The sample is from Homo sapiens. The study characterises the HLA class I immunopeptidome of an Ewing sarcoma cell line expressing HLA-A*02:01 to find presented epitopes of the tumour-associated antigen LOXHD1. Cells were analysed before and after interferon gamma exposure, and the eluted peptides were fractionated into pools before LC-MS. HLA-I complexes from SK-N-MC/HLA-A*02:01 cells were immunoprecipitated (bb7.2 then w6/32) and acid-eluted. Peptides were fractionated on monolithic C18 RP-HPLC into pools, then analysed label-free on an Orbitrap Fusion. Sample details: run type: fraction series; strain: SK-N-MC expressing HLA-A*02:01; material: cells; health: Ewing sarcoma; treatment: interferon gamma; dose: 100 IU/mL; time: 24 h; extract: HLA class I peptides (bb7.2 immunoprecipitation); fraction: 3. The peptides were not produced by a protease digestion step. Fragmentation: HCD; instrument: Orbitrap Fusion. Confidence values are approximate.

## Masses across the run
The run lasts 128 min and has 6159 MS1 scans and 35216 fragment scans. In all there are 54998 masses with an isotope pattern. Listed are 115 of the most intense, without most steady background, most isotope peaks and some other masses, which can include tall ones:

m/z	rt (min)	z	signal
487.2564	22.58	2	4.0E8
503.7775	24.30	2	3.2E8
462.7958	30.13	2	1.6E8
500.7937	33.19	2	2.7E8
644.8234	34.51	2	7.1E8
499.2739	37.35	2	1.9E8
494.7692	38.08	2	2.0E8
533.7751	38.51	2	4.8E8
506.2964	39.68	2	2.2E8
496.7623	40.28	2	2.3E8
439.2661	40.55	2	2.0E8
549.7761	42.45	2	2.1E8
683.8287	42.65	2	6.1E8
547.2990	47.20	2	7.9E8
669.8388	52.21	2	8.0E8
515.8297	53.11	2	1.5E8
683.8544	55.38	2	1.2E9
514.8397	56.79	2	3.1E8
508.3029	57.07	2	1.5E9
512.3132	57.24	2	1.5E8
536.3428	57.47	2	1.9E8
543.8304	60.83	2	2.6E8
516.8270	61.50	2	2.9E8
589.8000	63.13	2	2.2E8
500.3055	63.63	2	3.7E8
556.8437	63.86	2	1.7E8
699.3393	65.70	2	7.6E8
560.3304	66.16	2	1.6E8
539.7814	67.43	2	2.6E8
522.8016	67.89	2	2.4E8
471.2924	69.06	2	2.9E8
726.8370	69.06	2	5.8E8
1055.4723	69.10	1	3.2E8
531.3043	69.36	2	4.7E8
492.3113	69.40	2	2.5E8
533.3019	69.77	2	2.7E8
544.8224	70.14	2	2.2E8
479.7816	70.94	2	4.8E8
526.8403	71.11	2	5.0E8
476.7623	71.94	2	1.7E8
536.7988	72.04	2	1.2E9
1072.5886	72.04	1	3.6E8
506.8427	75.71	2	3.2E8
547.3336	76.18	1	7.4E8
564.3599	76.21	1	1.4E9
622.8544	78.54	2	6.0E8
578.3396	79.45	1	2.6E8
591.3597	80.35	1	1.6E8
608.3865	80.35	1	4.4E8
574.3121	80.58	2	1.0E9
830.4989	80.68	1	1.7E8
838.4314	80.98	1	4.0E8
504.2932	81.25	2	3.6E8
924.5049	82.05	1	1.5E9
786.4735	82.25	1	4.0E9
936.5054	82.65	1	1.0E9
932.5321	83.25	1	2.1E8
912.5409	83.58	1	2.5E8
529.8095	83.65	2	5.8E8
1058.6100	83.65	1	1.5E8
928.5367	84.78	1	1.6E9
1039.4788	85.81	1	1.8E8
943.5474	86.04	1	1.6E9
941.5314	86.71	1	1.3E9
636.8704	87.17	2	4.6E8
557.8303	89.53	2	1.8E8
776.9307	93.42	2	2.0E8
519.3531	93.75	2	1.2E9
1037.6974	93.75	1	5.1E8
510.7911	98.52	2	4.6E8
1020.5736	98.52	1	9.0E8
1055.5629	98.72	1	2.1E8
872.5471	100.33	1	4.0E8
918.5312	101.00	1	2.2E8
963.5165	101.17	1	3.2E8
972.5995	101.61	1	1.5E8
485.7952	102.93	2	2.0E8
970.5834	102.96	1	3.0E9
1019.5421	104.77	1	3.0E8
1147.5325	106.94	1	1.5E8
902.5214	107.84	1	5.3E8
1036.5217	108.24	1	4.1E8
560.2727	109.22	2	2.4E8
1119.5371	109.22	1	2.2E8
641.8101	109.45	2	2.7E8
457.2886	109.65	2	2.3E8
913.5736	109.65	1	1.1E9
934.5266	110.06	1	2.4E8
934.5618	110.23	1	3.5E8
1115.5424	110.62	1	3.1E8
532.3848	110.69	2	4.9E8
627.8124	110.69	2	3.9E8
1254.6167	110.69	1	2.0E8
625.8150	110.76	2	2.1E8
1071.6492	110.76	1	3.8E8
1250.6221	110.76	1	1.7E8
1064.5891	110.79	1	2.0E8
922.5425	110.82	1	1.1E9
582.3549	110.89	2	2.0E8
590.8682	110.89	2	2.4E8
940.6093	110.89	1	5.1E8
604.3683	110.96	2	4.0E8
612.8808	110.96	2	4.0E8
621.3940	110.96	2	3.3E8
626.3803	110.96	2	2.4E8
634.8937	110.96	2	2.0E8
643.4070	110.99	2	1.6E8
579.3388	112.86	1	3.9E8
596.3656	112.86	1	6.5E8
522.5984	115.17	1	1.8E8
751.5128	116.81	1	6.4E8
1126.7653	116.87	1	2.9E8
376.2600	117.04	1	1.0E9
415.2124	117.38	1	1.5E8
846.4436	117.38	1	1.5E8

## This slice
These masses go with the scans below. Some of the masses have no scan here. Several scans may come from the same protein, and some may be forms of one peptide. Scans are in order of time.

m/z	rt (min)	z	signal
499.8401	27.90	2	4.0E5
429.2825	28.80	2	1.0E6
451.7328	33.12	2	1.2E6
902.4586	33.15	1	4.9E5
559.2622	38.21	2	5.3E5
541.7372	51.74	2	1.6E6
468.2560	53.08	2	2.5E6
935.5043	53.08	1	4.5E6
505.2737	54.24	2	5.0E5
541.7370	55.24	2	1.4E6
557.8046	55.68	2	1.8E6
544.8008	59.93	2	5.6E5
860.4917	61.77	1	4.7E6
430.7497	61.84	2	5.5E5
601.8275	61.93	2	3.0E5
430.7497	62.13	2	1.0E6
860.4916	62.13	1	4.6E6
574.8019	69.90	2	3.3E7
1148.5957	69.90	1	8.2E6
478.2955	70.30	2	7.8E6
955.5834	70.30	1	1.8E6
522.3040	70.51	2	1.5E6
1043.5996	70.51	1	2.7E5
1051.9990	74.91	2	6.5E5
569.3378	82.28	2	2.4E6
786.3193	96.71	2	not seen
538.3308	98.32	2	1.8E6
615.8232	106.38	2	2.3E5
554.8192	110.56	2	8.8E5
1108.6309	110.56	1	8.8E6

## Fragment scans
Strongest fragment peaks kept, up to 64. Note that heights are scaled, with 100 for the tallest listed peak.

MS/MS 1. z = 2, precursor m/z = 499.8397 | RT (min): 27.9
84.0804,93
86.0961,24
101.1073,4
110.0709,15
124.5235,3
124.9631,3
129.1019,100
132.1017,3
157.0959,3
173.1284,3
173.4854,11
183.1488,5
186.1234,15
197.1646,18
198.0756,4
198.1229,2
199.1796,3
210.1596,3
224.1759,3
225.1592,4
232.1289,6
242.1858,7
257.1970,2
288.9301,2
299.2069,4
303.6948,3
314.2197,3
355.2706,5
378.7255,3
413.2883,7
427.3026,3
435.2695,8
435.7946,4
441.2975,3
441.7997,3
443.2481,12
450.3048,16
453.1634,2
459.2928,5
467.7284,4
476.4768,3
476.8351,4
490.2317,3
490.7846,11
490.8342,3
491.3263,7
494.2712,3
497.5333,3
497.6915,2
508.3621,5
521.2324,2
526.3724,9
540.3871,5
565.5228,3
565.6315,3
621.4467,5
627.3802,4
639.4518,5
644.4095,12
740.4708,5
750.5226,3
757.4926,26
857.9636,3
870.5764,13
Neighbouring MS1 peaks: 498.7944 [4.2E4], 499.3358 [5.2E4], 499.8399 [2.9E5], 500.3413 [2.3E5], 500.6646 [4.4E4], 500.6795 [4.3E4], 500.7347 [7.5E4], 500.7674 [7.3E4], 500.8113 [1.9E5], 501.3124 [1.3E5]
Peak assignments:
- y2 +NV, 232.1289
- y4 +KV, 459.2928
- y6 +GK, 644.4095
- y7 +I, 757.4926
- y8 +L, 870.5764
- y8^2+, 435.7946
- b2 +KL, 242.1858
- b3 +I, 355.2706
- b5 +GK, 540.3871
- b8^2+ +KVN, 441.2975
- y6-17, 627.3802
- y7-17, 740.4708
- b2-18, 224.1759
- b2-17, 225.1592
- b7-17, 750.5226
- a1, 101.1073
- precursor-18^2+, 490.8342
- precursor-17^2+, 491.3263
- int IGK, 299.2069
- int GKK, 314.2197
- int GKKV, 413.2883
- int IGKK, 427.3026
- imm. K-17, 84.0804
- imm. L/I, 86.0961
- b8^2+ isotope, 441.7997
Putative peptide: KLIGKKVNV - very likely, 95%
Source protein: Staphylococcal nuclease domain-containing protein 1 (SND1, Q7KZF4)

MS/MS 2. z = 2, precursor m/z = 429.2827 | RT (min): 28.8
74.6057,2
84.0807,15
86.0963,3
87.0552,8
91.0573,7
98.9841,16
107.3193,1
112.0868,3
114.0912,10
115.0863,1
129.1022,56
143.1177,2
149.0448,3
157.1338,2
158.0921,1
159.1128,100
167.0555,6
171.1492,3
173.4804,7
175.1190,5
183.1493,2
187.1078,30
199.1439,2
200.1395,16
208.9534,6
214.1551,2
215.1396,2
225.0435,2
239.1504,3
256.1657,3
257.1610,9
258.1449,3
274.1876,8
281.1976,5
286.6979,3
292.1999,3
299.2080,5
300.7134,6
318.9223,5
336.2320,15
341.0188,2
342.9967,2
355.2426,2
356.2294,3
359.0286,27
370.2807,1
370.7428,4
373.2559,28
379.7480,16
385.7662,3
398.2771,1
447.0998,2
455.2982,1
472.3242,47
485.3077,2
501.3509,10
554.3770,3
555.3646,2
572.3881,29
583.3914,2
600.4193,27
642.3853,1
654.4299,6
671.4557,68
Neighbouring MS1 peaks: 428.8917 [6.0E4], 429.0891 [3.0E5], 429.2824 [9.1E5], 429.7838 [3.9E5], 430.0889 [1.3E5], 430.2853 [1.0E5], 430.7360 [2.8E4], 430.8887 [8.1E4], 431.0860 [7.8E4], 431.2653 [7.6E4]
Peak assignments:
- y2 +RV, 274.1876
- y3 +V, 373.2559
- y4 +V, 472.3242
- y5 +K, 600.4193
- y5^2+, 300.7134
- y6 +A, 671.4557
- y6^2+, 336.2320
- y7^2+ +V, 385.7662
- b2 +SV, 187.1078
- b3 +A, 258.1449
- b5 +KV, 485.3077
- b7^2+ +VR, 370.7428
- y2-17, 257.1610
- y3-18, 355.2426
- y3-17, 356.2294
- y4-17, 455.2982
- y5-17, 583.3914
- y5-17^2+, 292.1999
- y6-17, 654.4299
- a2, 159.1128
- int VV-28, 171.1492
- int VV, 199.1439
- int AK, 200.1395
- int VAK, 299.2080
- int VAKV, 398.2771
- imm. K-17, 84.0807
- imm. R-17, 112.0868
Putative peptide: SVAKVVRV - near certain, 98%
Source protein: Interferon alpha-inducible protein 27, mitochondrial (IFI27, P40305)

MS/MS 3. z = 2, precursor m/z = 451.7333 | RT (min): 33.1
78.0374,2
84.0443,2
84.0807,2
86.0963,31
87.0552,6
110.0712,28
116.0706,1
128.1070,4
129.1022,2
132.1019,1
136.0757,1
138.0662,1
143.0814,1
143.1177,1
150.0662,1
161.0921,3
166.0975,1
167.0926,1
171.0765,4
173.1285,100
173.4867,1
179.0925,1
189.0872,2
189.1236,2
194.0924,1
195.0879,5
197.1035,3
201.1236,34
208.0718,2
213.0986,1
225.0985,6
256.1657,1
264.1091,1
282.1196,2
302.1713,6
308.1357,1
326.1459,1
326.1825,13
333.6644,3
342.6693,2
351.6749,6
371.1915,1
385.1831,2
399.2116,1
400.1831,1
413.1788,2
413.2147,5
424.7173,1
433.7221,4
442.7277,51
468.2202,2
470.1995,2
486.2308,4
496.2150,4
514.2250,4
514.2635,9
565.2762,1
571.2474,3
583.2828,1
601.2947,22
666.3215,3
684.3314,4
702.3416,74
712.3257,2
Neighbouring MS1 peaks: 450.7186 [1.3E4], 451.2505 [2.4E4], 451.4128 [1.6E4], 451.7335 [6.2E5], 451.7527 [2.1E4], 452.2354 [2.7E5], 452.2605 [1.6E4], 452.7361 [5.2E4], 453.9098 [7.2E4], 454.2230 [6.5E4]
Peak assignments:
- y1 +L, 132.1019
- y2 +G, 189.1236
- y3 +H, 326.1825
- y4 +S, 413.2147
- y5 +T, 514.2635
- y6 +S, 601.2947
- y7 +T, 702.3416
- y7^2+, 351.6749
- b2 +SL, 201.1236
- b3 +T, 302.1713
- y6-18, 583.2828
- y7-18, 684.3314
- y7-18^2+, 342.6693
- y8-18^2+, 399.2116
- b4-18, 371.1915
- a2, 173.1285
- precursor-18^2+, 442.7277
- int TS-28, 161.0921
- int HG-28, 167.0926
- int TS-18, 171.0765
- int TS, 189.0872
- int HG, 195.0879
- int SH-28, 197.1035
- int SH, 225.0985
- int SHG-18, 264.1091
- int SHG, 282.1196
- int TSH-18, 308.1357
- int TSH, 326.1459
- int STSH, 413.1788
- imm. L/I, 86.0963
- imm. H, 110.0712
Putative peptide: SLTSTSHGL - near certain, 99%
Source protein: Protocadherin-11 X-linked (PCDH11X, Q9BZA7) (or a close relative)

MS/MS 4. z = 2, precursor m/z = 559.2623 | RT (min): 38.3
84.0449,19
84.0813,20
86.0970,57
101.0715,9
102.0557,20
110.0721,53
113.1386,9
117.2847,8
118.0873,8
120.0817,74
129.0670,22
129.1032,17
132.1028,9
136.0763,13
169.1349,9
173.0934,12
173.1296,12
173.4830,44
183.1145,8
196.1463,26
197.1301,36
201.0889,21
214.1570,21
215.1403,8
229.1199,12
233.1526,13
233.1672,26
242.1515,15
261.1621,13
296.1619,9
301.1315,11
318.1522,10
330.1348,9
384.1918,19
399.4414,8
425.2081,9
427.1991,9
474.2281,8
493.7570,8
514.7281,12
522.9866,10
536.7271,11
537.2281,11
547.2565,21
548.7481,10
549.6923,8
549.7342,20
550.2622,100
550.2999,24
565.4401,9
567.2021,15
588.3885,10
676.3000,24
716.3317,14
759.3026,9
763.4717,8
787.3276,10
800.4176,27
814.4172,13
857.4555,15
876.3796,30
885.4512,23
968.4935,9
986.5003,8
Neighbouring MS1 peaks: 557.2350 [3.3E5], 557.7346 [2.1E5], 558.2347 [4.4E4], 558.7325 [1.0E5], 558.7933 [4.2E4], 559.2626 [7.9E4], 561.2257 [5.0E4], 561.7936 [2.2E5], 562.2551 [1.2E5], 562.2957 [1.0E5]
Peak assignments:
- y1 +V, 118.0873
- y3 +HE, 384.1918
- y4 +Y, 547.2565
- y5 +E, 676.3000
- y7 +AE, 876.3796
- b2 +QI, 242.1515
- y2-18, 229.1199
- y6-18, 787.3276
- b3-17, 296.1619
- b4-17, 425.2081
- b6-18, 716.3317
- b7-18^2+, 427.1991
- a1, 101.0715
- a2, 214.1570
- precursor-18^2+, 550.2622
- int AEE, 330.1348
- imm. E-18, 84.0449
- imm. L/I, 86.0970
- imm. E, 102.0557
- imm. H, 110.0721
- imm. Y, 136.0763
Putative peptide: QIAEEYHEV - near certain, 99%
Source protein: MAP3K7 C-terminal-like protein (MAP3K7CL, P57077)

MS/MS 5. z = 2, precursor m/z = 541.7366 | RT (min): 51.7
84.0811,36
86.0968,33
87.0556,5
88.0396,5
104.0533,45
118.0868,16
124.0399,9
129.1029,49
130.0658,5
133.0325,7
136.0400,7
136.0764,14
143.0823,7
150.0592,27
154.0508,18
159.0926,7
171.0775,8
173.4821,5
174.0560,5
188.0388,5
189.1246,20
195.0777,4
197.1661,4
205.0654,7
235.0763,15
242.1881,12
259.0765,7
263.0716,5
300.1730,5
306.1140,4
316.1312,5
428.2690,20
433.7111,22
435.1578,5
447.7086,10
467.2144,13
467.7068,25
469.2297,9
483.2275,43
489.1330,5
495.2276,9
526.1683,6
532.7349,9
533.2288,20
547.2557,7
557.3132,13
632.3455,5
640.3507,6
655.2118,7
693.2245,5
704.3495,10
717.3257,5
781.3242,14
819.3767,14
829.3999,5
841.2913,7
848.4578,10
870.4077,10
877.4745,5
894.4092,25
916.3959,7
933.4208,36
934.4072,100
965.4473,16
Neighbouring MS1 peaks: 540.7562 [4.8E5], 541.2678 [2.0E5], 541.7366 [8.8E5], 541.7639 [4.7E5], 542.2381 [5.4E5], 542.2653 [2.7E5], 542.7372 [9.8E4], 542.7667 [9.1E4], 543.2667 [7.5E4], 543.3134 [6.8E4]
Peak assignments:
- y1 +M, 150.0592
- y4 +M(+15.99)DN, 526.1683
- y5 +E, 655.2118
- y6 +W, 841.2913
- b2 +KL, 242.1881
- b3 +W, 428.2690
- b4 +E, 557.3132
- b5 +M(+15.99), 704.3495
- b6 +D, 819.3767
- b7 +N, 933.4208
- b7^2+, 467.2144
- b5-64, 640.3507
- b7-17, 916.3959
- precursor-18^2+, 532.7349
- precursor-17^2+, 533.2288
- imm. K-17, 84.0811
- imm. L/I, 86.0968
- imm. N, 87.0556
- imm. D, 88.0396
- imm. M, 104.0533
- imm. W, 159.0926
Putative peptide: KLWEM(+15.99)DNM - near certain, 99%
Source protein: MORF4 family-associated protein 1 (MRFAP1, Q9Y605) (or a close relative)

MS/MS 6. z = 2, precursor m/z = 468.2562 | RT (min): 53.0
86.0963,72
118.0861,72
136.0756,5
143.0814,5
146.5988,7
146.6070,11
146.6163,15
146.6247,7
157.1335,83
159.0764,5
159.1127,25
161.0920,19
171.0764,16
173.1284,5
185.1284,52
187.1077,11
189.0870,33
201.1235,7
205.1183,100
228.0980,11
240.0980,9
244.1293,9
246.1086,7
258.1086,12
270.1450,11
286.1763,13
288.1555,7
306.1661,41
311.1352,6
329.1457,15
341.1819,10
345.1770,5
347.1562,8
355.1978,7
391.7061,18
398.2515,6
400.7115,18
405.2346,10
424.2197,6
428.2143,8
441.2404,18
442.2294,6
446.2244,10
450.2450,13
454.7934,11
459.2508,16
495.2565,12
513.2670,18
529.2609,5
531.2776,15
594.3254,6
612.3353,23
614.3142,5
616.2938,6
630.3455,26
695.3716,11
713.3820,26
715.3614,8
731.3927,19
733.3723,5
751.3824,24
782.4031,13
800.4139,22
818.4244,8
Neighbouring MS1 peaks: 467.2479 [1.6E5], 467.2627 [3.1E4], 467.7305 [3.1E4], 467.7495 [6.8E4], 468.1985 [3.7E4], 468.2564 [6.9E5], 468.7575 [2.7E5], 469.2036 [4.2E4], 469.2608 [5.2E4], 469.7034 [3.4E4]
Peak assignments:
- y1 +V, 118.0861
- y2 +S, 205.1183
- y3 +T, 306.1661
- y4 +V, 405.2346
- y8, 751.3824
- b2 +AL, 185.1284
- b3 +T, 286.1763
- b6 +SSA, 531.2776
- b7 +V, 630.3455
- b8 +T, 731.3927
- b9 +S, 818.4244
- y2-18, 187.1077
- y3-18, 288.1555
- y8-18, 733.3723
- b4-18, 355.1978
- b5-18, 442.2294
- b6-18, 513.2670
- b7-18, 612.3353
- b8-18, 713.3820
- b9-18, 800.4139
- a2, 157.1335
- precursor-18^2+, 459.2508
- int SA, 159.0764
- int TS-28, 161.0920
- int TS-18, 171.0764
- int VT-28, 173.1284
- int TS, 189.0870
- int VT, 201.1235
- int SSA-18, 228.0980
- int SSA, 246.1086
- int SSAV, 345.1770
- int TSSA, 347.1562
- imm. L/I, 86.0963
Putative peptide: ALTSSAVTSV - near certain, 99%
Source protein: Interferon alpha-inducible protein 27, mitochondrial (IFI27, P40305)

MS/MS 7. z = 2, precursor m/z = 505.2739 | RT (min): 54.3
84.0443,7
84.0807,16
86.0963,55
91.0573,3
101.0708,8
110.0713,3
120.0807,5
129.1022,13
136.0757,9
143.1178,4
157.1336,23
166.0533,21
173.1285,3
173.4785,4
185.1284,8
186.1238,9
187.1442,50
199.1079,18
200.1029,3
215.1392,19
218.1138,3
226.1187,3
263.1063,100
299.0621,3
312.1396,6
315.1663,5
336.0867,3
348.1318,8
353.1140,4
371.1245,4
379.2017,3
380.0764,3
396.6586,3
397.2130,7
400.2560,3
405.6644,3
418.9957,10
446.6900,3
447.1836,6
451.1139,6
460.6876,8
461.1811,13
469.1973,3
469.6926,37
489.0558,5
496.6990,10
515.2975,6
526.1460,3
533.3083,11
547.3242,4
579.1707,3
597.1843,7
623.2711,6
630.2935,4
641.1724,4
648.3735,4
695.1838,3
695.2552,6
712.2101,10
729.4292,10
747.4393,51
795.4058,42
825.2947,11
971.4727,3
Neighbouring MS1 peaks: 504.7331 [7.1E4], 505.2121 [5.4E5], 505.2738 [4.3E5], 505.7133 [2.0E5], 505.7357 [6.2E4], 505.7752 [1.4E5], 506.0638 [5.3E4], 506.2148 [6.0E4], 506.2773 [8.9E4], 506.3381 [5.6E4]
Peak assignments:
- y1 +M(+15.99), 166.0533
- y2 +P, 263.1063
- y7, 795.4058
- b2 +TL, 215.1392
- b4 +GK, 400.2560
- b5 +F, 547.3242
- b6 +T, 648.3735
- b7 +V, 747.4393
- y2-64, 199.1079
- b7-18, 729.4292
- a2, 187.1442
- int GK, 186.1238
- imm. K-17, 84.0807
- imm. L/I, 86.0963
- imm. F, 120.0807
Putative peptide: TLGKFTVPM(+15.99) - near certain, 99%
Source protein: X-ray repair cross-complementing protein 6 (XRCC6, P12956)

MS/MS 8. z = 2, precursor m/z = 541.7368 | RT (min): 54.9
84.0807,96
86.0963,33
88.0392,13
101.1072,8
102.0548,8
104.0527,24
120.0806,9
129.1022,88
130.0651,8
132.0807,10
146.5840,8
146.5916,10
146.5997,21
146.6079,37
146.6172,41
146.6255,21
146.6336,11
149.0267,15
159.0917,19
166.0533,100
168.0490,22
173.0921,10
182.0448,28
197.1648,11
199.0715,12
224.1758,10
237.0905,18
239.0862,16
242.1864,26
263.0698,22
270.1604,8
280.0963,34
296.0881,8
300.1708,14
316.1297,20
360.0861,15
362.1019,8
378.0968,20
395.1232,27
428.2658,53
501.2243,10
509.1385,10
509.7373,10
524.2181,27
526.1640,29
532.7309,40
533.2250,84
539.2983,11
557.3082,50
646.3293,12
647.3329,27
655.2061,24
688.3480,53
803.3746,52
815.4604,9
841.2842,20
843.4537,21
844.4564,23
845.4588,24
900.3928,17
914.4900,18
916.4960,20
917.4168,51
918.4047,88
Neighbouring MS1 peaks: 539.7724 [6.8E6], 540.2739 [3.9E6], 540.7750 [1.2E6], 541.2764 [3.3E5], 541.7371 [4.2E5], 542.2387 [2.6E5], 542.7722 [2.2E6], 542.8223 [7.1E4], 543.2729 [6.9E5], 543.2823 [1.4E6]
The same precursor as scan 5, but 3 min later. A modification may sit on another residue here, which would move the fragments between the two sites. The peaks in common include that scan's b2, b3, b4, y4, y5 and y6.
Peak assignments:
- y1 +M(+15.99), 166.0533
- y2 +N, 280.0963
- y3 +D, 395.1232
- y4 +M, 526.1640
- y5 +E, 655.2061
- y6 +W, 841.2842
- b2 +KL, 242.1864
- b3 +W, 428.2658
- b4 +E, 557.3082
- b5 +M, 688.3480
- b6 +D, 803.3746
- b7 +N, 917.4168
- y2-17, 263.0698
- y3-17, 378.0968
- y4-17, 509.1385
- b2-18, 224.1758
- b4-18, 539.2983
- b7-17, 900.3928
- a1, 101.1072
- precursor-64^2+, 509.7373
- precursor-18^2+, 532.7309
- precursor-17^2+, 533.2250
- int LW, 300.1708
- int WE, 316.1297
- imm. K-17, 84.0807
- imm. L/I, 86.0963
- imm. D, 88.0392
- imm. E, 102.0548
- imm. M, 104.0527
- imm. W, 159.0917
Putative peptide: KLWEMDNM(+15.99) - near certain, 99%
Source protein: MORF4 family-associated protein 1 (MRFAP1, Q9Y605) (or a close relative)

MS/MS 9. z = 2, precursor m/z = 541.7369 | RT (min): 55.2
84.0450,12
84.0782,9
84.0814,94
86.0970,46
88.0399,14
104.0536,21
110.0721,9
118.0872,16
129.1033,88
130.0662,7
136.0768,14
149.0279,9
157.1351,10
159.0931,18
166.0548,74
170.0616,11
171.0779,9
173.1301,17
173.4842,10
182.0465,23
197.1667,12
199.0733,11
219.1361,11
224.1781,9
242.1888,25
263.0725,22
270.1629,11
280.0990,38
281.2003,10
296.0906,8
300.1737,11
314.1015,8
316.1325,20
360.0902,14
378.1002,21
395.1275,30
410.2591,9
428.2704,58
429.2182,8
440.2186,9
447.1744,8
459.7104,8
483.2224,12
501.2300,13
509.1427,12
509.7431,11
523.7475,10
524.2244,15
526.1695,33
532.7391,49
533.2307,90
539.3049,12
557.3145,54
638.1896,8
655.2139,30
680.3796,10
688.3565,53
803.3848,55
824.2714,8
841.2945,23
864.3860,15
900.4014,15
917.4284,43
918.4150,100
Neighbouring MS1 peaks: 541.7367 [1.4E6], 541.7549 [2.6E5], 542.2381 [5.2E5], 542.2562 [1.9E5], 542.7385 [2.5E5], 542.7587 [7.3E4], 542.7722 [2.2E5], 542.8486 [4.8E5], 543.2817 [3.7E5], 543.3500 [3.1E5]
Same precursor as scan 8 and at about the same time. Shared peaks include that scan's b6, b7, y1, y2, y3, y4, y5 and y6.
Peak assignments:
- y1 +M(+15.99), 166.0548
- y2 +N, 280.0990
- y3 +D, 395.1275
- y4 +M, 526.1695
- y5 +E, 655.2139
- y6 +W, 841.2945
- b2 +KL, 242.1888
- b3 +W, 428.2704
- b4 +E, 557.3145
- b5 +M, 688.3565
- b6 +D, 803.3848
- b7 +N, 917.4284
- y2-17, 263.0725
- y3-17, 378.1002
- y4-17, 509.1427
- y5-17, 638.1896
- y6-17, 824.2714
- b2-18, 224.1781
- b3-18, 410.2591
- b4-18, 539.3049
- b7-17, 900.4014
- precursor-64^2+, 509.7431
- precursor-18^2+, 532.7391
- precursor-17^2+, 533.2307
- int LW, 300.1737
- int WE, 316.1325
- int LWE, 429.2182
- int WEM, 447.1744
- imm. E-18, 84.0450
- imm. K-17, 84.0814
- imm. L/I, 86.0970
- imm. D, 88.0399
- imm. M, 104.0536
- imm. W, 159.0931
Putative peptide: KLWEMDNM(+15.99) - near certain, 99%
Source protein: MORF4 family-associated protein 1 (MRFAP1, Q9Y605) (or a close relative)

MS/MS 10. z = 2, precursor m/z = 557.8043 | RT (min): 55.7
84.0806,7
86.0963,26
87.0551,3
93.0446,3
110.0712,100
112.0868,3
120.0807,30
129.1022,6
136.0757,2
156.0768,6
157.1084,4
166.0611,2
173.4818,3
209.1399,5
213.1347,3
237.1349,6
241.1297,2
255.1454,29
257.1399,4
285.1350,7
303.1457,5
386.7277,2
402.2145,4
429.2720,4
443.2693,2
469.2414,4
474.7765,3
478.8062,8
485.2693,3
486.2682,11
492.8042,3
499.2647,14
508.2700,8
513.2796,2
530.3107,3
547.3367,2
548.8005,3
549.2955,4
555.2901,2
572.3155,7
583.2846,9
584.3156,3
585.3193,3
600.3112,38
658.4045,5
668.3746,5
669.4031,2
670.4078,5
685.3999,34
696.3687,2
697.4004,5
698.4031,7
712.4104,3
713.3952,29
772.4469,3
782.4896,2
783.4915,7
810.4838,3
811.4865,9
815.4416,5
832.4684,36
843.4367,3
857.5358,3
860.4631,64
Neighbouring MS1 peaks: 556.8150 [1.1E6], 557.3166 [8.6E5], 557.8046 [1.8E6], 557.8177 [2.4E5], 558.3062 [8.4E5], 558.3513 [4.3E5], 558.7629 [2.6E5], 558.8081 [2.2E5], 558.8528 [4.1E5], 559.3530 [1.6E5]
Peak assignments:
- y2 +HV, 255.1454
- y3 +F, 402.2145
- b4, 486.2682
- b5 +N, 600.3112
- b6 +I, 713.3952
- b7 +F, 860.4631
- b8^2+ +H, 499.2647
- y2-18, 237.1349
- b2-17, 241.1297
- b4-17, 469.2414
- b5-17, 583.2846
- b6-17, 696.3687
- b7-17, 843.4367
- a5, 572.3155
- a6, 685.3999
- a7, 832.4684
- precursor-18^2+, 548.8005
- precursor-17^2+, 549.2955
- int FH-28, 257.1399
- int FH, 285.1350
- imm. L/I, 86.0963
- imm. N, 87.0551
- imm. H, 110.0712
- imm. R-17, 112.0868
- imm. F, 120.0807
Putative peptide: RTVENIFHV - very likely, 95%
Source protein: Non-structural maintenance of chromosomes element 4 homolog A (NSMCE4A, Q9NXX6)

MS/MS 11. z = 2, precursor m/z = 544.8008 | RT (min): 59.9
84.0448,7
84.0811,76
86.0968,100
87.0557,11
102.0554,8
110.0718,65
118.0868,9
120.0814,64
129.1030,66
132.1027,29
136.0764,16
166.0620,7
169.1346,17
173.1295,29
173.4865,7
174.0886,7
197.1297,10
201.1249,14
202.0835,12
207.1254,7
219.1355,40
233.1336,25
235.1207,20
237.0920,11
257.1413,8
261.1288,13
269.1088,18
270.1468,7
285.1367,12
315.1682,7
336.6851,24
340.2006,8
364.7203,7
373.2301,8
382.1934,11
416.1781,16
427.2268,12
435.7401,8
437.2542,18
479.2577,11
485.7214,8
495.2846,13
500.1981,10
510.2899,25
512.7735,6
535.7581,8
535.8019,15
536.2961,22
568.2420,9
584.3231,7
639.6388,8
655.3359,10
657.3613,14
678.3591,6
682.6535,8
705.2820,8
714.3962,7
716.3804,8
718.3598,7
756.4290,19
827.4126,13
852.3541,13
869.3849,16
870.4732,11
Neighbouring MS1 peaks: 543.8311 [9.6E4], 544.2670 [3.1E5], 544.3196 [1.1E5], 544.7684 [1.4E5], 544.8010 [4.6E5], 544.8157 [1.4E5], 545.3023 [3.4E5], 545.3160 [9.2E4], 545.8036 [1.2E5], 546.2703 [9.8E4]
Peak assignments:
- y1 +L, 132.1027
- y2 +S, 219.1355
- y6, 716.3804
- b3 +KLM, 373.2301
- b4 +H, 510.2899
- b5 +F, 657.3613
- b6 +V, 756.4290
- b7 +N, 870.4732
- b7^2+, 435.7401
- b8^2+ +S, 479.2577
- y2-18, 201.1249
- y3-18, 315.1682
- b7-17^2+, 427.2268
- precursor-18^2+, 535.8019
- precursor-17^2+, 536.2961
- int NS-28, 174.0886
- int NS, 202.0835
- int HF-28, 257.1413
- int MH, 269.1088
- int HF, 285.1367
- int LMH, 382.1934
- int MHF, 416.1781
- imm. K-17, 84.0811
- imm. L/I, 86.0968
- imm. N, 87.0557
- imm. H, 110.0718
- imm. F, 120.0814
Putative peptide: KLMHFVNSL - near certain, 99%
Source protein: Gamma-tubulin complex component 5 (TUBGCP5, Q96RT8)
Another precursor seems to contribute: M(+15.99)LNEFPHAI/2 at m/z 544.27, with b2 261.1288, y3 340.2006, y4 437.2542, y5 584.3231, y7 827.4126

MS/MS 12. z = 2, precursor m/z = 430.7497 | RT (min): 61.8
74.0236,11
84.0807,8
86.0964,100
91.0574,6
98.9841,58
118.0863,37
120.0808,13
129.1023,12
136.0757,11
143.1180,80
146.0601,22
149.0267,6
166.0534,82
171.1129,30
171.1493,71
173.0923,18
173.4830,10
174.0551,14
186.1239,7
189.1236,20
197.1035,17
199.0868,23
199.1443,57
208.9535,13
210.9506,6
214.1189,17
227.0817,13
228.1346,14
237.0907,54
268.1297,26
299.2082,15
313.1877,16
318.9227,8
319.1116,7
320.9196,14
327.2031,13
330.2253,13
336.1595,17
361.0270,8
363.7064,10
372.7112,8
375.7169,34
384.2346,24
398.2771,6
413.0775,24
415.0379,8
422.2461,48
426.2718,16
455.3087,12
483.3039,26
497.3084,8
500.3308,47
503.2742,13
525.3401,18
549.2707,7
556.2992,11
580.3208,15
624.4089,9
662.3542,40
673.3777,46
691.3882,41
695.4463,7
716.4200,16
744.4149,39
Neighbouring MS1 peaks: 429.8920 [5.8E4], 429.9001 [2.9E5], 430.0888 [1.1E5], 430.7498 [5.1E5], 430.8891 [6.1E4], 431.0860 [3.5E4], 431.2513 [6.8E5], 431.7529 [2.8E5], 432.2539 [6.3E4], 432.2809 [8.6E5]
Peak assignments:
- y1 +M(+15.99), 166.0534
- y2 +A, 237.0907
- y3 +V, 336.1595
- y6 +GGV, 549.2707
- y7 +I, 662.3542
- b2 +VV, 199.1443
- b5 +IGG, 426.2718
- b6 +V, 525.3401
- b7 +V, 624.4089
- b8 +A, 695.4463
- y2-64, 173.0923
- a2, 171.1493
- a5, 398.2771
- int GGV, 214.1189
- int IGG, 228.1346
- int GGVV, 313.1877
- int VIGG, 327.2031
- imm. L/I, 86.0964
Putative peptide: VVIGGVVAM(+15.99) - near certain, 99%
Source protein: Interferon alpha-inducible protein 27, mitochondrial (IFI27, P40305)

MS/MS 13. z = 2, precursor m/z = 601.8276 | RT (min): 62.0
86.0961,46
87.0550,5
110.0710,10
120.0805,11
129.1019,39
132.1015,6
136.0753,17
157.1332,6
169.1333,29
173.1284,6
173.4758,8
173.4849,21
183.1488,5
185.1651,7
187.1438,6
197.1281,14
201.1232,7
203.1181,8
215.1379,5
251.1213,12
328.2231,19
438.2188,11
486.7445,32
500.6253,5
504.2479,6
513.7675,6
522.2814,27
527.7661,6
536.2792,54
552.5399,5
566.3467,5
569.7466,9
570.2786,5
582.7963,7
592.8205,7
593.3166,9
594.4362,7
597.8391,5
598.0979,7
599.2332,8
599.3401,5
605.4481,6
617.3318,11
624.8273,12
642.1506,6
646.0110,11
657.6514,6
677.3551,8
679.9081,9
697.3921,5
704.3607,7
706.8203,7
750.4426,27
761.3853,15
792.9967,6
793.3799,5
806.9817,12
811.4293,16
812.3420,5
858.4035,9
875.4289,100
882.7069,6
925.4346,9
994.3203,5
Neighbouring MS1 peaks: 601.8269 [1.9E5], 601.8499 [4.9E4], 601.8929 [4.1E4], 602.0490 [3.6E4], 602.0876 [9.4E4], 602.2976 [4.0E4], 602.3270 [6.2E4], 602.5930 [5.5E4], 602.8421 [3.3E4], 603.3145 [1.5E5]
Peak assignments:
- y1 +L, 132.1015
- y3 +PV, 328.2231
- b4, 504.2479
- b5 +L, 617.3318
- b6 +S, 704.3607
- b7 +G, 761.3853
- b8 +N, 875.4289
- b8^2+, 438.2188
- b9^2+ +P, 486.7445
- b10^2+ +V, 536.2792
- b7-64, 697.3921
- b8-64, 811.4293
- b8-17, 858.4035
- b10-17^2+, 527.7661
- precursor-18^2+, 592.8205
- precursor-17^2+, 593.3166
- int PV-28, 169.1333
- int LS-28, 173.1284
- int PV, 197.1281
- int LS, 201.1232
- imm. L/I, 86.0961
- imm. N, 87.0550
Putative peptide: KM(+15.99)IDLSGNPVL - near certain, 99%
Source protein: CDP-diacylglycerol--inositol 3-phosphatidyltransferase (CDIPT, O14735)

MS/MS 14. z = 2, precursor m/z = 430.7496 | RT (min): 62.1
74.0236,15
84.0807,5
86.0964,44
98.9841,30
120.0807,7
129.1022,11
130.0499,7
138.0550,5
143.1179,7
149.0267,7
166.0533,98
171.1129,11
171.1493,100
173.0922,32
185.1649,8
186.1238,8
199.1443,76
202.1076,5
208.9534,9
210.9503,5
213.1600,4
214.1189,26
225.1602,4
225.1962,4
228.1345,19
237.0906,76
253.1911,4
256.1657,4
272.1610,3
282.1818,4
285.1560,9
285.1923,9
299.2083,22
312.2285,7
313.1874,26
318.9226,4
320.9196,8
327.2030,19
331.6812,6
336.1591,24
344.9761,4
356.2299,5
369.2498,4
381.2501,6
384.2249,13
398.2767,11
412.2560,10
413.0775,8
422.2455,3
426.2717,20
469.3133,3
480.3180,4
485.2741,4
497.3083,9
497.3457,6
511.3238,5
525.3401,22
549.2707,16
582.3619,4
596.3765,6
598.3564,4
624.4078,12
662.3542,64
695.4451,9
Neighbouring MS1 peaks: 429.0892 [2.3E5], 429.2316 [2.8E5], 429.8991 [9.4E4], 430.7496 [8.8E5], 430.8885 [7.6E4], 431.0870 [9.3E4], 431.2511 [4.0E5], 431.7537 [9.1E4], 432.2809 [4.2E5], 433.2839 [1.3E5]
The same precursor as scan 12 and at about the same time. The peaks in common include that scan's b6, b7, b8, y1, y2, y3, y6 and y7.
Peak assignments:
- y1 +M(+15.99), 166.0533
- y2 +A, 237.0906
- y3 +V, 336.1591
- y6 +GGV, 549.2707
- y7 +I, 662.3542
- b2 +VV, 199.1443
- b3 +I, 312.2285
- b4 +G, 369.2498
- b5 +G, 426.2717
- b6 +V, 525.3401
- b7 +V, 624.4078
- b8 +A, 695.4451
- y2-64, 173.0922
- y3-64, 272.1610
- y6-64, 485.2741
- y7-64, 598.3564
- a2, 171.1493
- a5, 398.2767
- a6, 497.3457
- int IG-28, 143.1179
- int IG, 171.1129
- int VI-28, 185.1649
- int VI, 213.1600
- int GGV, 214.1189
- int IGG, 228.1345
- int GVV, 256.1657
- int GGVV, 313.1874
- int VIGG, 327.2030
- imm. L/I, 86.0964
Putative peptide: VVIGGVVAM(+15.99) - near certain, 99%
Source protein: Interferon alpha-inducible protein 27, mitochondrial (IFI27, P40305)

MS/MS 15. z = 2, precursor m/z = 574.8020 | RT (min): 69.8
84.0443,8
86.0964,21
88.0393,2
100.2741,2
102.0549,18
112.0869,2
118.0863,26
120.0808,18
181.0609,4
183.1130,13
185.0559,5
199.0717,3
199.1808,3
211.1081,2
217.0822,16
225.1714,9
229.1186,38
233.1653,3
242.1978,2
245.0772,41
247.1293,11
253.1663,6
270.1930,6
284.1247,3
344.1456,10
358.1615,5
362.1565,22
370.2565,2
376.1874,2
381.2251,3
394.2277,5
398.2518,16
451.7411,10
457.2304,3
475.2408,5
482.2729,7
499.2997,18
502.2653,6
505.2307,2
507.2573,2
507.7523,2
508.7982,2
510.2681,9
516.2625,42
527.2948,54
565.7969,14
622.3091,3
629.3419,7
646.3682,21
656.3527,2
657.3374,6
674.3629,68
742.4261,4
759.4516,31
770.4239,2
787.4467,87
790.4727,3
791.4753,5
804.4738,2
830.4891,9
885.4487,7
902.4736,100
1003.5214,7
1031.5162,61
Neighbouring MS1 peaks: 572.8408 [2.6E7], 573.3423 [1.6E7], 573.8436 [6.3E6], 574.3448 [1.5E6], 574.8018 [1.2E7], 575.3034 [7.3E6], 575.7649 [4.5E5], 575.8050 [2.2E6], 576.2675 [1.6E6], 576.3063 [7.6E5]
Peak assignments:
- y1 +V, 118.0863
- y2 +E, 247.1293
- y3 +D, 362.1565
- y4 +I, 475.2408
- y5 +F, 622.3091
- b2 +RL, 270.1930
- b3 +Q, 398.2518
- b4 +E, 527.2948
- b5 +F, 674.3629
- b6 +I, 787.4467
- b6^2+, 394.2277
- b7 +D, 902.4736
- b7^2+, 451.7411
- b8 +E, 1031.5162
- b8^2+, 516.2625
- y2-18, 229.1186
- y3-18, 344.1456
- y4-18, 457.2304
- b2-17, 253.1663
- b3-17, 381.2251
- b4-17, 510.2681
- b5-18, 656.3527
- b5-17, 657.3374
- b6-17, 770.4239
- b7-17, 885.4487
- b8-18^2+, 507.2573
- b8-17^2+, 507.7523
- a2, 242.1978
- a3, 370.2565
- a4, 499.2997
- a5, 646.3682
- a6, 759.4516
- a8, 1003.5214
- precursor-18^2+, 565.7969
- int DE-28, 217.0822
- int DE, 245.0772
- int IDE, 358.1615
- int FID, 376.1874
- int EFID, 505.2307
- imm. E-18, 84.0443
- imm. L/I, 86.0964
- imm. D, 88.0393
- imm. E, 102.0549
- imm. R-17, 112.0869
- imm. F, 120.0808
Putative peptide: RLQEFIDEV - near certain, 99%
Source protein: Gamma-tubulin complex component 5 (TUBGCP5, Q96RT8)

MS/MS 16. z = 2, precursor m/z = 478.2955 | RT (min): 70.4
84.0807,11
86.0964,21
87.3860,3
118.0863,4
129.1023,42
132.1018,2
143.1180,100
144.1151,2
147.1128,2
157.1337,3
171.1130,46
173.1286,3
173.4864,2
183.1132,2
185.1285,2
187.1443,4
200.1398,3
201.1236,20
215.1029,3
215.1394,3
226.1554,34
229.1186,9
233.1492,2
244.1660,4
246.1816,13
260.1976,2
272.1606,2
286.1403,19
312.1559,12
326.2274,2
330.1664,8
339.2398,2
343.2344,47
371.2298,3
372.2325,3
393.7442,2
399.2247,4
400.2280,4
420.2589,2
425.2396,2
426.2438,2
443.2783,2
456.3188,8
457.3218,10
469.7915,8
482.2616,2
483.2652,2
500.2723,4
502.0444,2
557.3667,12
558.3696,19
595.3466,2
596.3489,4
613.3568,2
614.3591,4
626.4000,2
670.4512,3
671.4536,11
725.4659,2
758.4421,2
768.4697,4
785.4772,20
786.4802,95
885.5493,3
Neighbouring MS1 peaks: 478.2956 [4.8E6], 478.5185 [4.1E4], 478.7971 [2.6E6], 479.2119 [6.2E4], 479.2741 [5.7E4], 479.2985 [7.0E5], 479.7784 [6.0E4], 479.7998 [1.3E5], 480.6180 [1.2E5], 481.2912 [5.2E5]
Peak assignments:
- y1 +V, 118.0863
- y2 +K, 246.1816
- y3 +P, 343.2344
- y4 +L, 456.3188
- y5 +T, 557.3667
- y6 +L, 670.4512
- y7 +D, 785.4772
- b2 +AV, 171.1130
- b3 +D, 286.1403
- b4 +L, 399.2247
- b5 +T, 500.2723
- b6 +L, 613.3568
- b5-18, 482.2616
- b6-18, 595.3466
- a2, 143.1180
- a4, 371.2298
- int LT-28, 187.1443
- int DL-28, 201.1236
- int VD, 215.1029
- int LT, 215.1394
- int PK, 226.1554
- int DL, 229.1186
- int DLT-18, 312.1559
- int DLT, 330.1664
- int LPK, 339.2398
- imm. K-17, 84.0807
- imm. L/I, 86.0964
Putative peptide: AVDLTLPKV - near certain, 99%
Source protein: X-ray repair cross-complementing protein 6 (XRCC6, P12956)

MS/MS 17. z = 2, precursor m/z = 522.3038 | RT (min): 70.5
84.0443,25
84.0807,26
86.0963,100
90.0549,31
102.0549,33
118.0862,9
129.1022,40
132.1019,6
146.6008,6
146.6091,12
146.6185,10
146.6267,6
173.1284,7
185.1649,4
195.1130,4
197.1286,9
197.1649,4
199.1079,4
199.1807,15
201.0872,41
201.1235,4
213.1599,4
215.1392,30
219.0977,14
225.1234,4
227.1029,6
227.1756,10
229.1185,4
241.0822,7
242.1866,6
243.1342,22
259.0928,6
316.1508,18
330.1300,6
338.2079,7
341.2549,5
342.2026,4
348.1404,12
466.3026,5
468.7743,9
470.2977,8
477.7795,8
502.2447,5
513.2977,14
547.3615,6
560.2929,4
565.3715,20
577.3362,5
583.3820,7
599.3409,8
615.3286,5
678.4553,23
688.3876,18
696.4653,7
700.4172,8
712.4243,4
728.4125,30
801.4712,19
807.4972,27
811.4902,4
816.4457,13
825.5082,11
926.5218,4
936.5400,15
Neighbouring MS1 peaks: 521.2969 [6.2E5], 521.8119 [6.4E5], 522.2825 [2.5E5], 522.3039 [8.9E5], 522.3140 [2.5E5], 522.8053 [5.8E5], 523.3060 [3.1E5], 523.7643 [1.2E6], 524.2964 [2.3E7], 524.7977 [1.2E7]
Peak assignments:
- y1 +A, 90.0549
- y2 +E, 219.0977
- y3 +E, 348.1404
- y5 +VL, 560.2929
- y6 +K, 688.3876
- y7 +I, 801.4712
- b2 +EL, 243.1342
- b5 +IKV, 583.3820
- b6 +L, 696.4653
- b7 +E, 825.5082
- b8^2+ +E, 477.7795
- y2-18, 201.0872
- y3-18, 330.1300
- b2-18, 225.1234
- b3-18, 338.2079
- b4-18, 466.3026
- b5-18, 565.3715
- b6-18, 678.4553
- b7-18, 807.4972
- b8-18, 936.5400
- b8-18^2+, 468.7743
- a1, 102.0549
- a2, 215.1392
- precursor-18^2+, 513.2977
- int VL-28, 185.1649
- int LI-28, 199.1807
- int VL, 213.1599
- int LI, 227.1756
- int EE-18, 241.0822
- int IK, 242.1866
- int EE, 259.0928
- int IKV, 341.2549
- int VLE, 342.2026
- int KVLE, 470.2977
- imm. E-18, 84.0443
- imm. K-17, 84.0807
- imm. L/I, 86.0963
Putative peptide: ELIKVLEEA - near certain, 99%
Source protein: Probable ATP-dependent RNA helicase DDX17 (DDX17, Q92841)

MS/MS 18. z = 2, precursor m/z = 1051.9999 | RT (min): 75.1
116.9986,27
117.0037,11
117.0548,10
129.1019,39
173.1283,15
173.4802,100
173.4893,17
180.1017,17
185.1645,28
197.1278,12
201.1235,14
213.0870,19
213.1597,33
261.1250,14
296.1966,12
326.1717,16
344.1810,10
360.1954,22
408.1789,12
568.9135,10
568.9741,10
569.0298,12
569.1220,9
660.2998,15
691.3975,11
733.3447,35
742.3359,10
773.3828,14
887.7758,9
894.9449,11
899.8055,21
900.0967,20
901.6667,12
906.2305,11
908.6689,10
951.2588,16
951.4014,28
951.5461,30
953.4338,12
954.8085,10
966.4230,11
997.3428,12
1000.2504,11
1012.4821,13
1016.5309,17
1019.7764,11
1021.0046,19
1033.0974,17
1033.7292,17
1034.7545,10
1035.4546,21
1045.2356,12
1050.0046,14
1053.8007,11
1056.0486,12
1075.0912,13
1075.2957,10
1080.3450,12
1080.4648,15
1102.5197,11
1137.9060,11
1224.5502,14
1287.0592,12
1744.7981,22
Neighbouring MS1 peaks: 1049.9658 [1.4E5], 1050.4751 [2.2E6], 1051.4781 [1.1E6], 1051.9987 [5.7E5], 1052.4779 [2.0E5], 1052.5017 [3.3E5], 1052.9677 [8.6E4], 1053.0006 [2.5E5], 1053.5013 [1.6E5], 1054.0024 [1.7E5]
Peak assignments: none
Putative peptide: no reliable match

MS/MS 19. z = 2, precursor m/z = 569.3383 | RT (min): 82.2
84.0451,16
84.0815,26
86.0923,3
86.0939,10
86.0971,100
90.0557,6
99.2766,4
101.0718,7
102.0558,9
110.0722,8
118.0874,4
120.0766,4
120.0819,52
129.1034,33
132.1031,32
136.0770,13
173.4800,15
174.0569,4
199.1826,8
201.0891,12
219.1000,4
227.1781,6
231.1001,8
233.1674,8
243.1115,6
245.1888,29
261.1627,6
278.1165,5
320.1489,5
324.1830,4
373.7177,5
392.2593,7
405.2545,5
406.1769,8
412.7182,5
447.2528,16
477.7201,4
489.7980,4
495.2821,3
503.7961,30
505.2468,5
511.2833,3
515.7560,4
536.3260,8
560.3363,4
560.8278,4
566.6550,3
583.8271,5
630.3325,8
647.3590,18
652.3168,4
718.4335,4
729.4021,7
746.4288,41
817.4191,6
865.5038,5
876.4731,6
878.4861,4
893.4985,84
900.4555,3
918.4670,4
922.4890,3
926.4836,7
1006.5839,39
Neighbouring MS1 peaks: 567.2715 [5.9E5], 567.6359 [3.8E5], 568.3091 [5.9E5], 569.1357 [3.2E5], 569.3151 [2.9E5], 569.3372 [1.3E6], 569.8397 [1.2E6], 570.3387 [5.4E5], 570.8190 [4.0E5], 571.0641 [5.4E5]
Peak assignments:
- y1 +L, 132.1031
- y2 +L, 245.1888
- y3 +F, 392.2593
- b3 +KIY, 405.2545
- b5 +NQ, 647.3590
- b5^2+, 324.1830
- b6 +V, 746.4288
- b6^2+, 373.7177
- b7 +F, 893.4985
- b7^2+, 447.2528
- b8 +L, 1006.5839
- b8^2+, 503.7961
- y2-18, 227.1781
- b5-17, 630.3325
- b6-17, 729.4021
- b7-17, 876.4731
- b8-17^2+, 495.2821
- a6, 718.4335
- a7, 865.5038
- precursor-18^2+, 560.3363
- precursor-17^2+, 560.8278
- int FL-28, 233.1674
- int NQ, 243.1115
- int FL, 261.1627
- int YN, 278.1165
- int YNQ, 406.1769
- int YNQV, 505.2468
- imm. Q-17, 84.0451
- imm. K-17, 84.0815
- imm. L/I, 86.0971
- imm. Q, 101.0718
- imm. F, 120.0819
- imm. Y, 136.0770
Putative peptide: KIYNQVFLL - near certain, 99%
Source protein: Gamma-tubulin complex component 5 (TUBGCP5, Q96RT8)

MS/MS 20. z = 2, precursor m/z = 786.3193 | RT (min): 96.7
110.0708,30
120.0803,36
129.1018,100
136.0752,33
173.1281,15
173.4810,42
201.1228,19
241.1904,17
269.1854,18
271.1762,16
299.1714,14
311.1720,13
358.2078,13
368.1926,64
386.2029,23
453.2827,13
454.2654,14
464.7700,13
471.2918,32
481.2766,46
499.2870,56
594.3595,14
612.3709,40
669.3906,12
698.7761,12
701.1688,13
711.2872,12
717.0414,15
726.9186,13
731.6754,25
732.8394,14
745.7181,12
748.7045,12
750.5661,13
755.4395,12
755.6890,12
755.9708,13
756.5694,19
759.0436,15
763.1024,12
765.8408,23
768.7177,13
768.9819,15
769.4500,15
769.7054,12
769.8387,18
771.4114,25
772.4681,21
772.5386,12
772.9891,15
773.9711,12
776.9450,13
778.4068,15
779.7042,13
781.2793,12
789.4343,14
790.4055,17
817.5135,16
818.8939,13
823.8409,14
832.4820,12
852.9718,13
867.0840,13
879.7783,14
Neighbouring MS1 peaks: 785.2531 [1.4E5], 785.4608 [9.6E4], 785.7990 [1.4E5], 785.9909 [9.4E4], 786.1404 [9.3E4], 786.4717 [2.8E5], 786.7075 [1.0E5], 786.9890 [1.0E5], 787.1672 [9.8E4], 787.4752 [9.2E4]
Peak assignments: none
Putative peptide: unknown

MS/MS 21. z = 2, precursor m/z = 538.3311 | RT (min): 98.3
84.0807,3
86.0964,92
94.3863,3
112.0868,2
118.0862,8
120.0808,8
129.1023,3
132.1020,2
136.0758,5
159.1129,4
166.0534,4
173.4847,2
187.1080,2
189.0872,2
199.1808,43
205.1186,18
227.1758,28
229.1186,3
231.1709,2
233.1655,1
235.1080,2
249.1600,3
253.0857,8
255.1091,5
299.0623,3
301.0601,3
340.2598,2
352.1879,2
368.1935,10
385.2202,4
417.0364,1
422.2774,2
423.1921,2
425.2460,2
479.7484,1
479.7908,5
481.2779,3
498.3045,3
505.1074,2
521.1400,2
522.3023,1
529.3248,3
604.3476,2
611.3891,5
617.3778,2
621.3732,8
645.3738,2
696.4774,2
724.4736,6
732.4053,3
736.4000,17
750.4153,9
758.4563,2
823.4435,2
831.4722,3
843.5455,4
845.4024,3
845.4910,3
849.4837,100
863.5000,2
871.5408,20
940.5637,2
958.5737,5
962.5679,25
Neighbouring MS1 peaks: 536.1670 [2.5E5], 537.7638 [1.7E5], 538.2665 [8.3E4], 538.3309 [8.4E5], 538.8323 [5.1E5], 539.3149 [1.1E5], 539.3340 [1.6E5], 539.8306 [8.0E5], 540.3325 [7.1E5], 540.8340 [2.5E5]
Peak assignments:
- y1 +V, 118.0862
- y2 +S, 205.1186
- y3 +F, 352.1879
- y5 +RL, 621.3732
- y6 +D, 736.4000
- y7 +L, 849.4837
- y7^2+, 425.2460
- y8 +L, 962.5679
- b2 +IL, 227.1758
- b3 +L, 340.2598
- b5 +DR, 611.3891
- b6 +L, 724.4736
- b7 +F, 871.5408
- b8 +S, 958.5737
- b8^2+, 479.7908
- y2-18, 187.1080
- y5-17, 604.3476
- y7-18, 831.4722
- b8-18, 940.5637
- a2, 199.1808
- a6, 696.4774
- a7, 843.5455
- precursor-18^2+, 529.3248
- int LD, 229.1186
- int FS, 235.1080
- int LDR, 385.2202
- int LLDR, 498.3045
- imm. L/I, 86.0964
- imm. R-17, 112.0868
- imm. F, 120.0808
Putative peptide: ILLDRLFSV - near certain, 99%
Source protein: Zinc finger protein basonuclin-1 (BNC1, Q01954) (or a close relative)

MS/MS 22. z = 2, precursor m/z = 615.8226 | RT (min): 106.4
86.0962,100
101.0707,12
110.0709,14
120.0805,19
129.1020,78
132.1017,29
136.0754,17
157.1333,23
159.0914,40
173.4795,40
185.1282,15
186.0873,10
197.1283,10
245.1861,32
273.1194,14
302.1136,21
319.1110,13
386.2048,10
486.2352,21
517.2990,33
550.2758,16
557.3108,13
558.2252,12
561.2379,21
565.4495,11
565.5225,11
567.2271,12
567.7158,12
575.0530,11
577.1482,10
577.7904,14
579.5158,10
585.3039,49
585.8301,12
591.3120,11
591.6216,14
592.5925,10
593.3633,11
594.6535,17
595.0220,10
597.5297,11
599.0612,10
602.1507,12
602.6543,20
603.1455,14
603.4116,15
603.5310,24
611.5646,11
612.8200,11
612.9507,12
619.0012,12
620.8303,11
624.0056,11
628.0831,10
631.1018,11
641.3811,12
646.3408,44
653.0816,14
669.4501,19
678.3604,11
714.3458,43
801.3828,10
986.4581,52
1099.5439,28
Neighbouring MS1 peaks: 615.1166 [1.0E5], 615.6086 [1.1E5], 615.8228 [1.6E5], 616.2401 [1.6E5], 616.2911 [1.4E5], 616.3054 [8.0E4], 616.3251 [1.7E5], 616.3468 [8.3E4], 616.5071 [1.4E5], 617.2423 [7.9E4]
Peak assignments:
- y1 +L, 132.1017
- y2 +L, 245.1861
- y5 +SGQ, 517.2990
- y6 +E, 646.3408
- b2 +AL, 185.1282
- b4 +WD, 486.2352
- b5 +V, 585.3039
- b6 +E, 714.3458
- b7 +S, 801.3828
- b9 +GQ, 986.4581
- b10 +L, 1099.5439
- a2, 157.1333
- a5, 557.3108
- int GQ, 186.0873
- int SGQ, 273.1194
- int WD, 302.1136
- int SGQL, 386.2048
- imm. L/I, 86.0962
- imm. Q, 101.0707
- imm. W, 159.0914
Putative peptide: ALWDVESGQLL - near certain, 99%
Source protein: Guanine nucleotide-binding protein subunit beta-5 (GNB5, O14775)

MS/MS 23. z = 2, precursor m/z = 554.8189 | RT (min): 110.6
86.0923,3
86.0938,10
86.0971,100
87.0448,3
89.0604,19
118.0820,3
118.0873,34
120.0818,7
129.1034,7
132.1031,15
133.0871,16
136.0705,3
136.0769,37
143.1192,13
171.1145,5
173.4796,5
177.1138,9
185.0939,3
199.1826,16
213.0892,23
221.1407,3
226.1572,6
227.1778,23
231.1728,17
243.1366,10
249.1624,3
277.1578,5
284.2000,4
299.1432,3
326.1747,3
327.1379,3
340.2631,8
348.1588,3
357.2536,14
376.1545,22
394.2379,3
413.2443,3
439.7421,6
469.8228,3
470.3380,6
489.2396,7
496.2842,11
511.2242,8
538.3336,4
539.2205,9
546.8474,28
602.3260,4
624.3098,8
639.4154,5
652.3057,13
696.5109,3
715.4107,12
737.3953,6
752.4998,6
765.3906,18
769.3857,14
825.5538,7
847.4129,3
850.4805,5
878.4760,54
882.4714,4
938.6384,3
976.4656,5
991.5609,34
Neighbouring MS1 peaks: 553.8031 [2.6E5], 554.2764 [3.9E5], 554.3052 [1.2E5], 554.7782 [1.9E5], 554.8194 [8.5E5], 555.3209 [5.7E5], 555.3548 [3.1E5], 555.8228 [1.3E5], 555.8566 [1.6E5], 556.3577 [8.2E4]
Peak assignments:
- y1 +V, 118.0873
- y2 +L, 231.1728
- y3 +Y, 394.2379
- y6 +PDY, 769.3857
- y7 +L, 882.4714
- b2 +LL, 227.1778
- b3 +L, 340.2631
- b6 +PDY, 715.4107
- b7 +Y, 878.4760
- b8 +L, 991.5609
- a2, 199.1826
- a7, 850.4805
- int PD-28, 185.0939
- int PD, 213.0892
- int YL-28, 249.1624
- int YL, 277.1578
- int YY-28, 299.1432
- int LPD, 326.1747
- int YY, 327.1379
- int PDY, 376.1545
- int LPDY, 489.2396
- int PDYY, 539.2205
- int PDYYL, 652.3057
- imm. L/I, 86.0971
- imm. Y, 136.0769
Putative peptide: LLLPDYYLV - near certain, 99%
Source protein: Staphylococcal nuclease domain-containing protein 1 (SND1, Q7KZF4)

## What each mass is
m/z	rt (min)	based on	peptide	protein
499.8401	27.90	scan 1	KLIGKKVNV	SND1
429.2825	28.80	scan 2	SVAKVVRV	IFI27
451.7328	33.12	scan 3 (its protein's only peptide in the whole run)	SLTSTSHGL	PCDH11X (or a close relative) (rests on one peptide)
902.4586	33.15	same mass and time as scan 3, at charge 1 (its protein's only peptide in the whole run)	SLTSTSHGL	PCDH11X (or a close relative) (rests on one peptide)
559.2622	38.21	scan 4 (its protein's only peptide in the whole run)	QIAEEYHEV	MAP3K7CL (rests on one peptide)
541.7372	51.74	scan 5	KLWEM(+15.99)DNM	MRFAP1 (or a close relative)
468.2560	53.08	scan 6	ALTSSAVTSV	IFI27
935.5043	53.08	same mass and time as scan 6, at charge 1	ALTSSAVTSV	IFI27
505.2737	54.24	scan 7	TLGKFTVPM(+15.99)	XRCC6
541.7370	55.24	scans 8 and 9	KLWEMDNM(+15.99)	MRFAP1 (or a close relative)
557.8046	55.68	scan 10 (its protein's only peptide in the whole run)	RTVENIFHV	NSMCE4A (rests on one peptide)
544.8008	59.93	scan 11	KLMHFVNSL	TUBGCP5
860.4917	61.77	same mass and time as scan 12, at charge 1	VVIGGVVAM(+15.99)	IFI27
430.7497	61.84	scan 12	VVIGGVVAM(+15.99)	IFI27
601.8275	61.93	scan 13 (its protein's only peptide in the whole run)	KM(+15.99)IDLSGNPVL	CDIPT (rests on one peptide)
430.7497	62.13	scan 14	VVIGGVVAM(+15.99)	IFI27
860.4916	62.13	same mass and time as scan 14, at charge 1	VVIGGVVAM(+15.99)	IFI27
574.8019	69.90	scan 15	RLQEFIDEV	TUBGCP5
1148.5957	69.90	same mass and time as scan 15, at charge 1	RLQEFIDEV	TUBGCP5
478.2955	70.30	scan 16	AVDLTLPKV	XRCC6
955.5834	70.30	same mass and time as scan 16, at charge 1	AVDLTLPKV	XRCC6
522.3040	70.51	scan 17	ELIKVLEEA	DDX17
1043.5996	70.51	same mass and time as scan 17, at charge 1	ELIKVLEEA	DDX17
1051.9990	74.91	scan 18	unknown	-
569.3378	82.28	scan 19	KIYNQVFLL	TUBGCP5
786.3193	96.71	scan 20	unknown	-
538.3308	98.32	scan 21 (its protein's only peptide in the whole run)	ILLDRLFSV	BNC1 (or a close relative) (rests on one peptide)
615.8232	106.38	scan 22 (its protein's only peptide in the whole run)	ALWDVESGQLL	GNB5 (rests on one peptide)
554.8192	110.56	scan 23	LLLPDYYLV	SND1
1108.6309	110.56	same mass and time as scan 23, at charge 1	LLLPDYYLV	SND1

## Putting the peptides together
- Scans 1 and 23: 2 peptides of Staphylococcal nuclease domain-containing protein 1 (SND1, Q7KZF4). These scans cover residues 211-219 and 409-417 of its 910 residues.
- Scans 2, 6, 12 and 14: 3 peptides of Interferon alpha-inducible protein 27, mitochondrial (IFI27, P40305). These scans cover residues 5-20 and 36-44 of its 122 residues.
- Scans 7 and 16: 2 peptides of X-ray repair cross-complementing protein 6 (XRCC6, P12956). These scans cover residues 503-511 and 572-580 of its 609 residues.
- Scans 11, 15 and 19: 3 peptides of Gamma-tubulin complex component 5 (TUBGCP5, Q96RT8). These scans cover residues 326-334, 819-827 and 889-897 of its 1024 residues.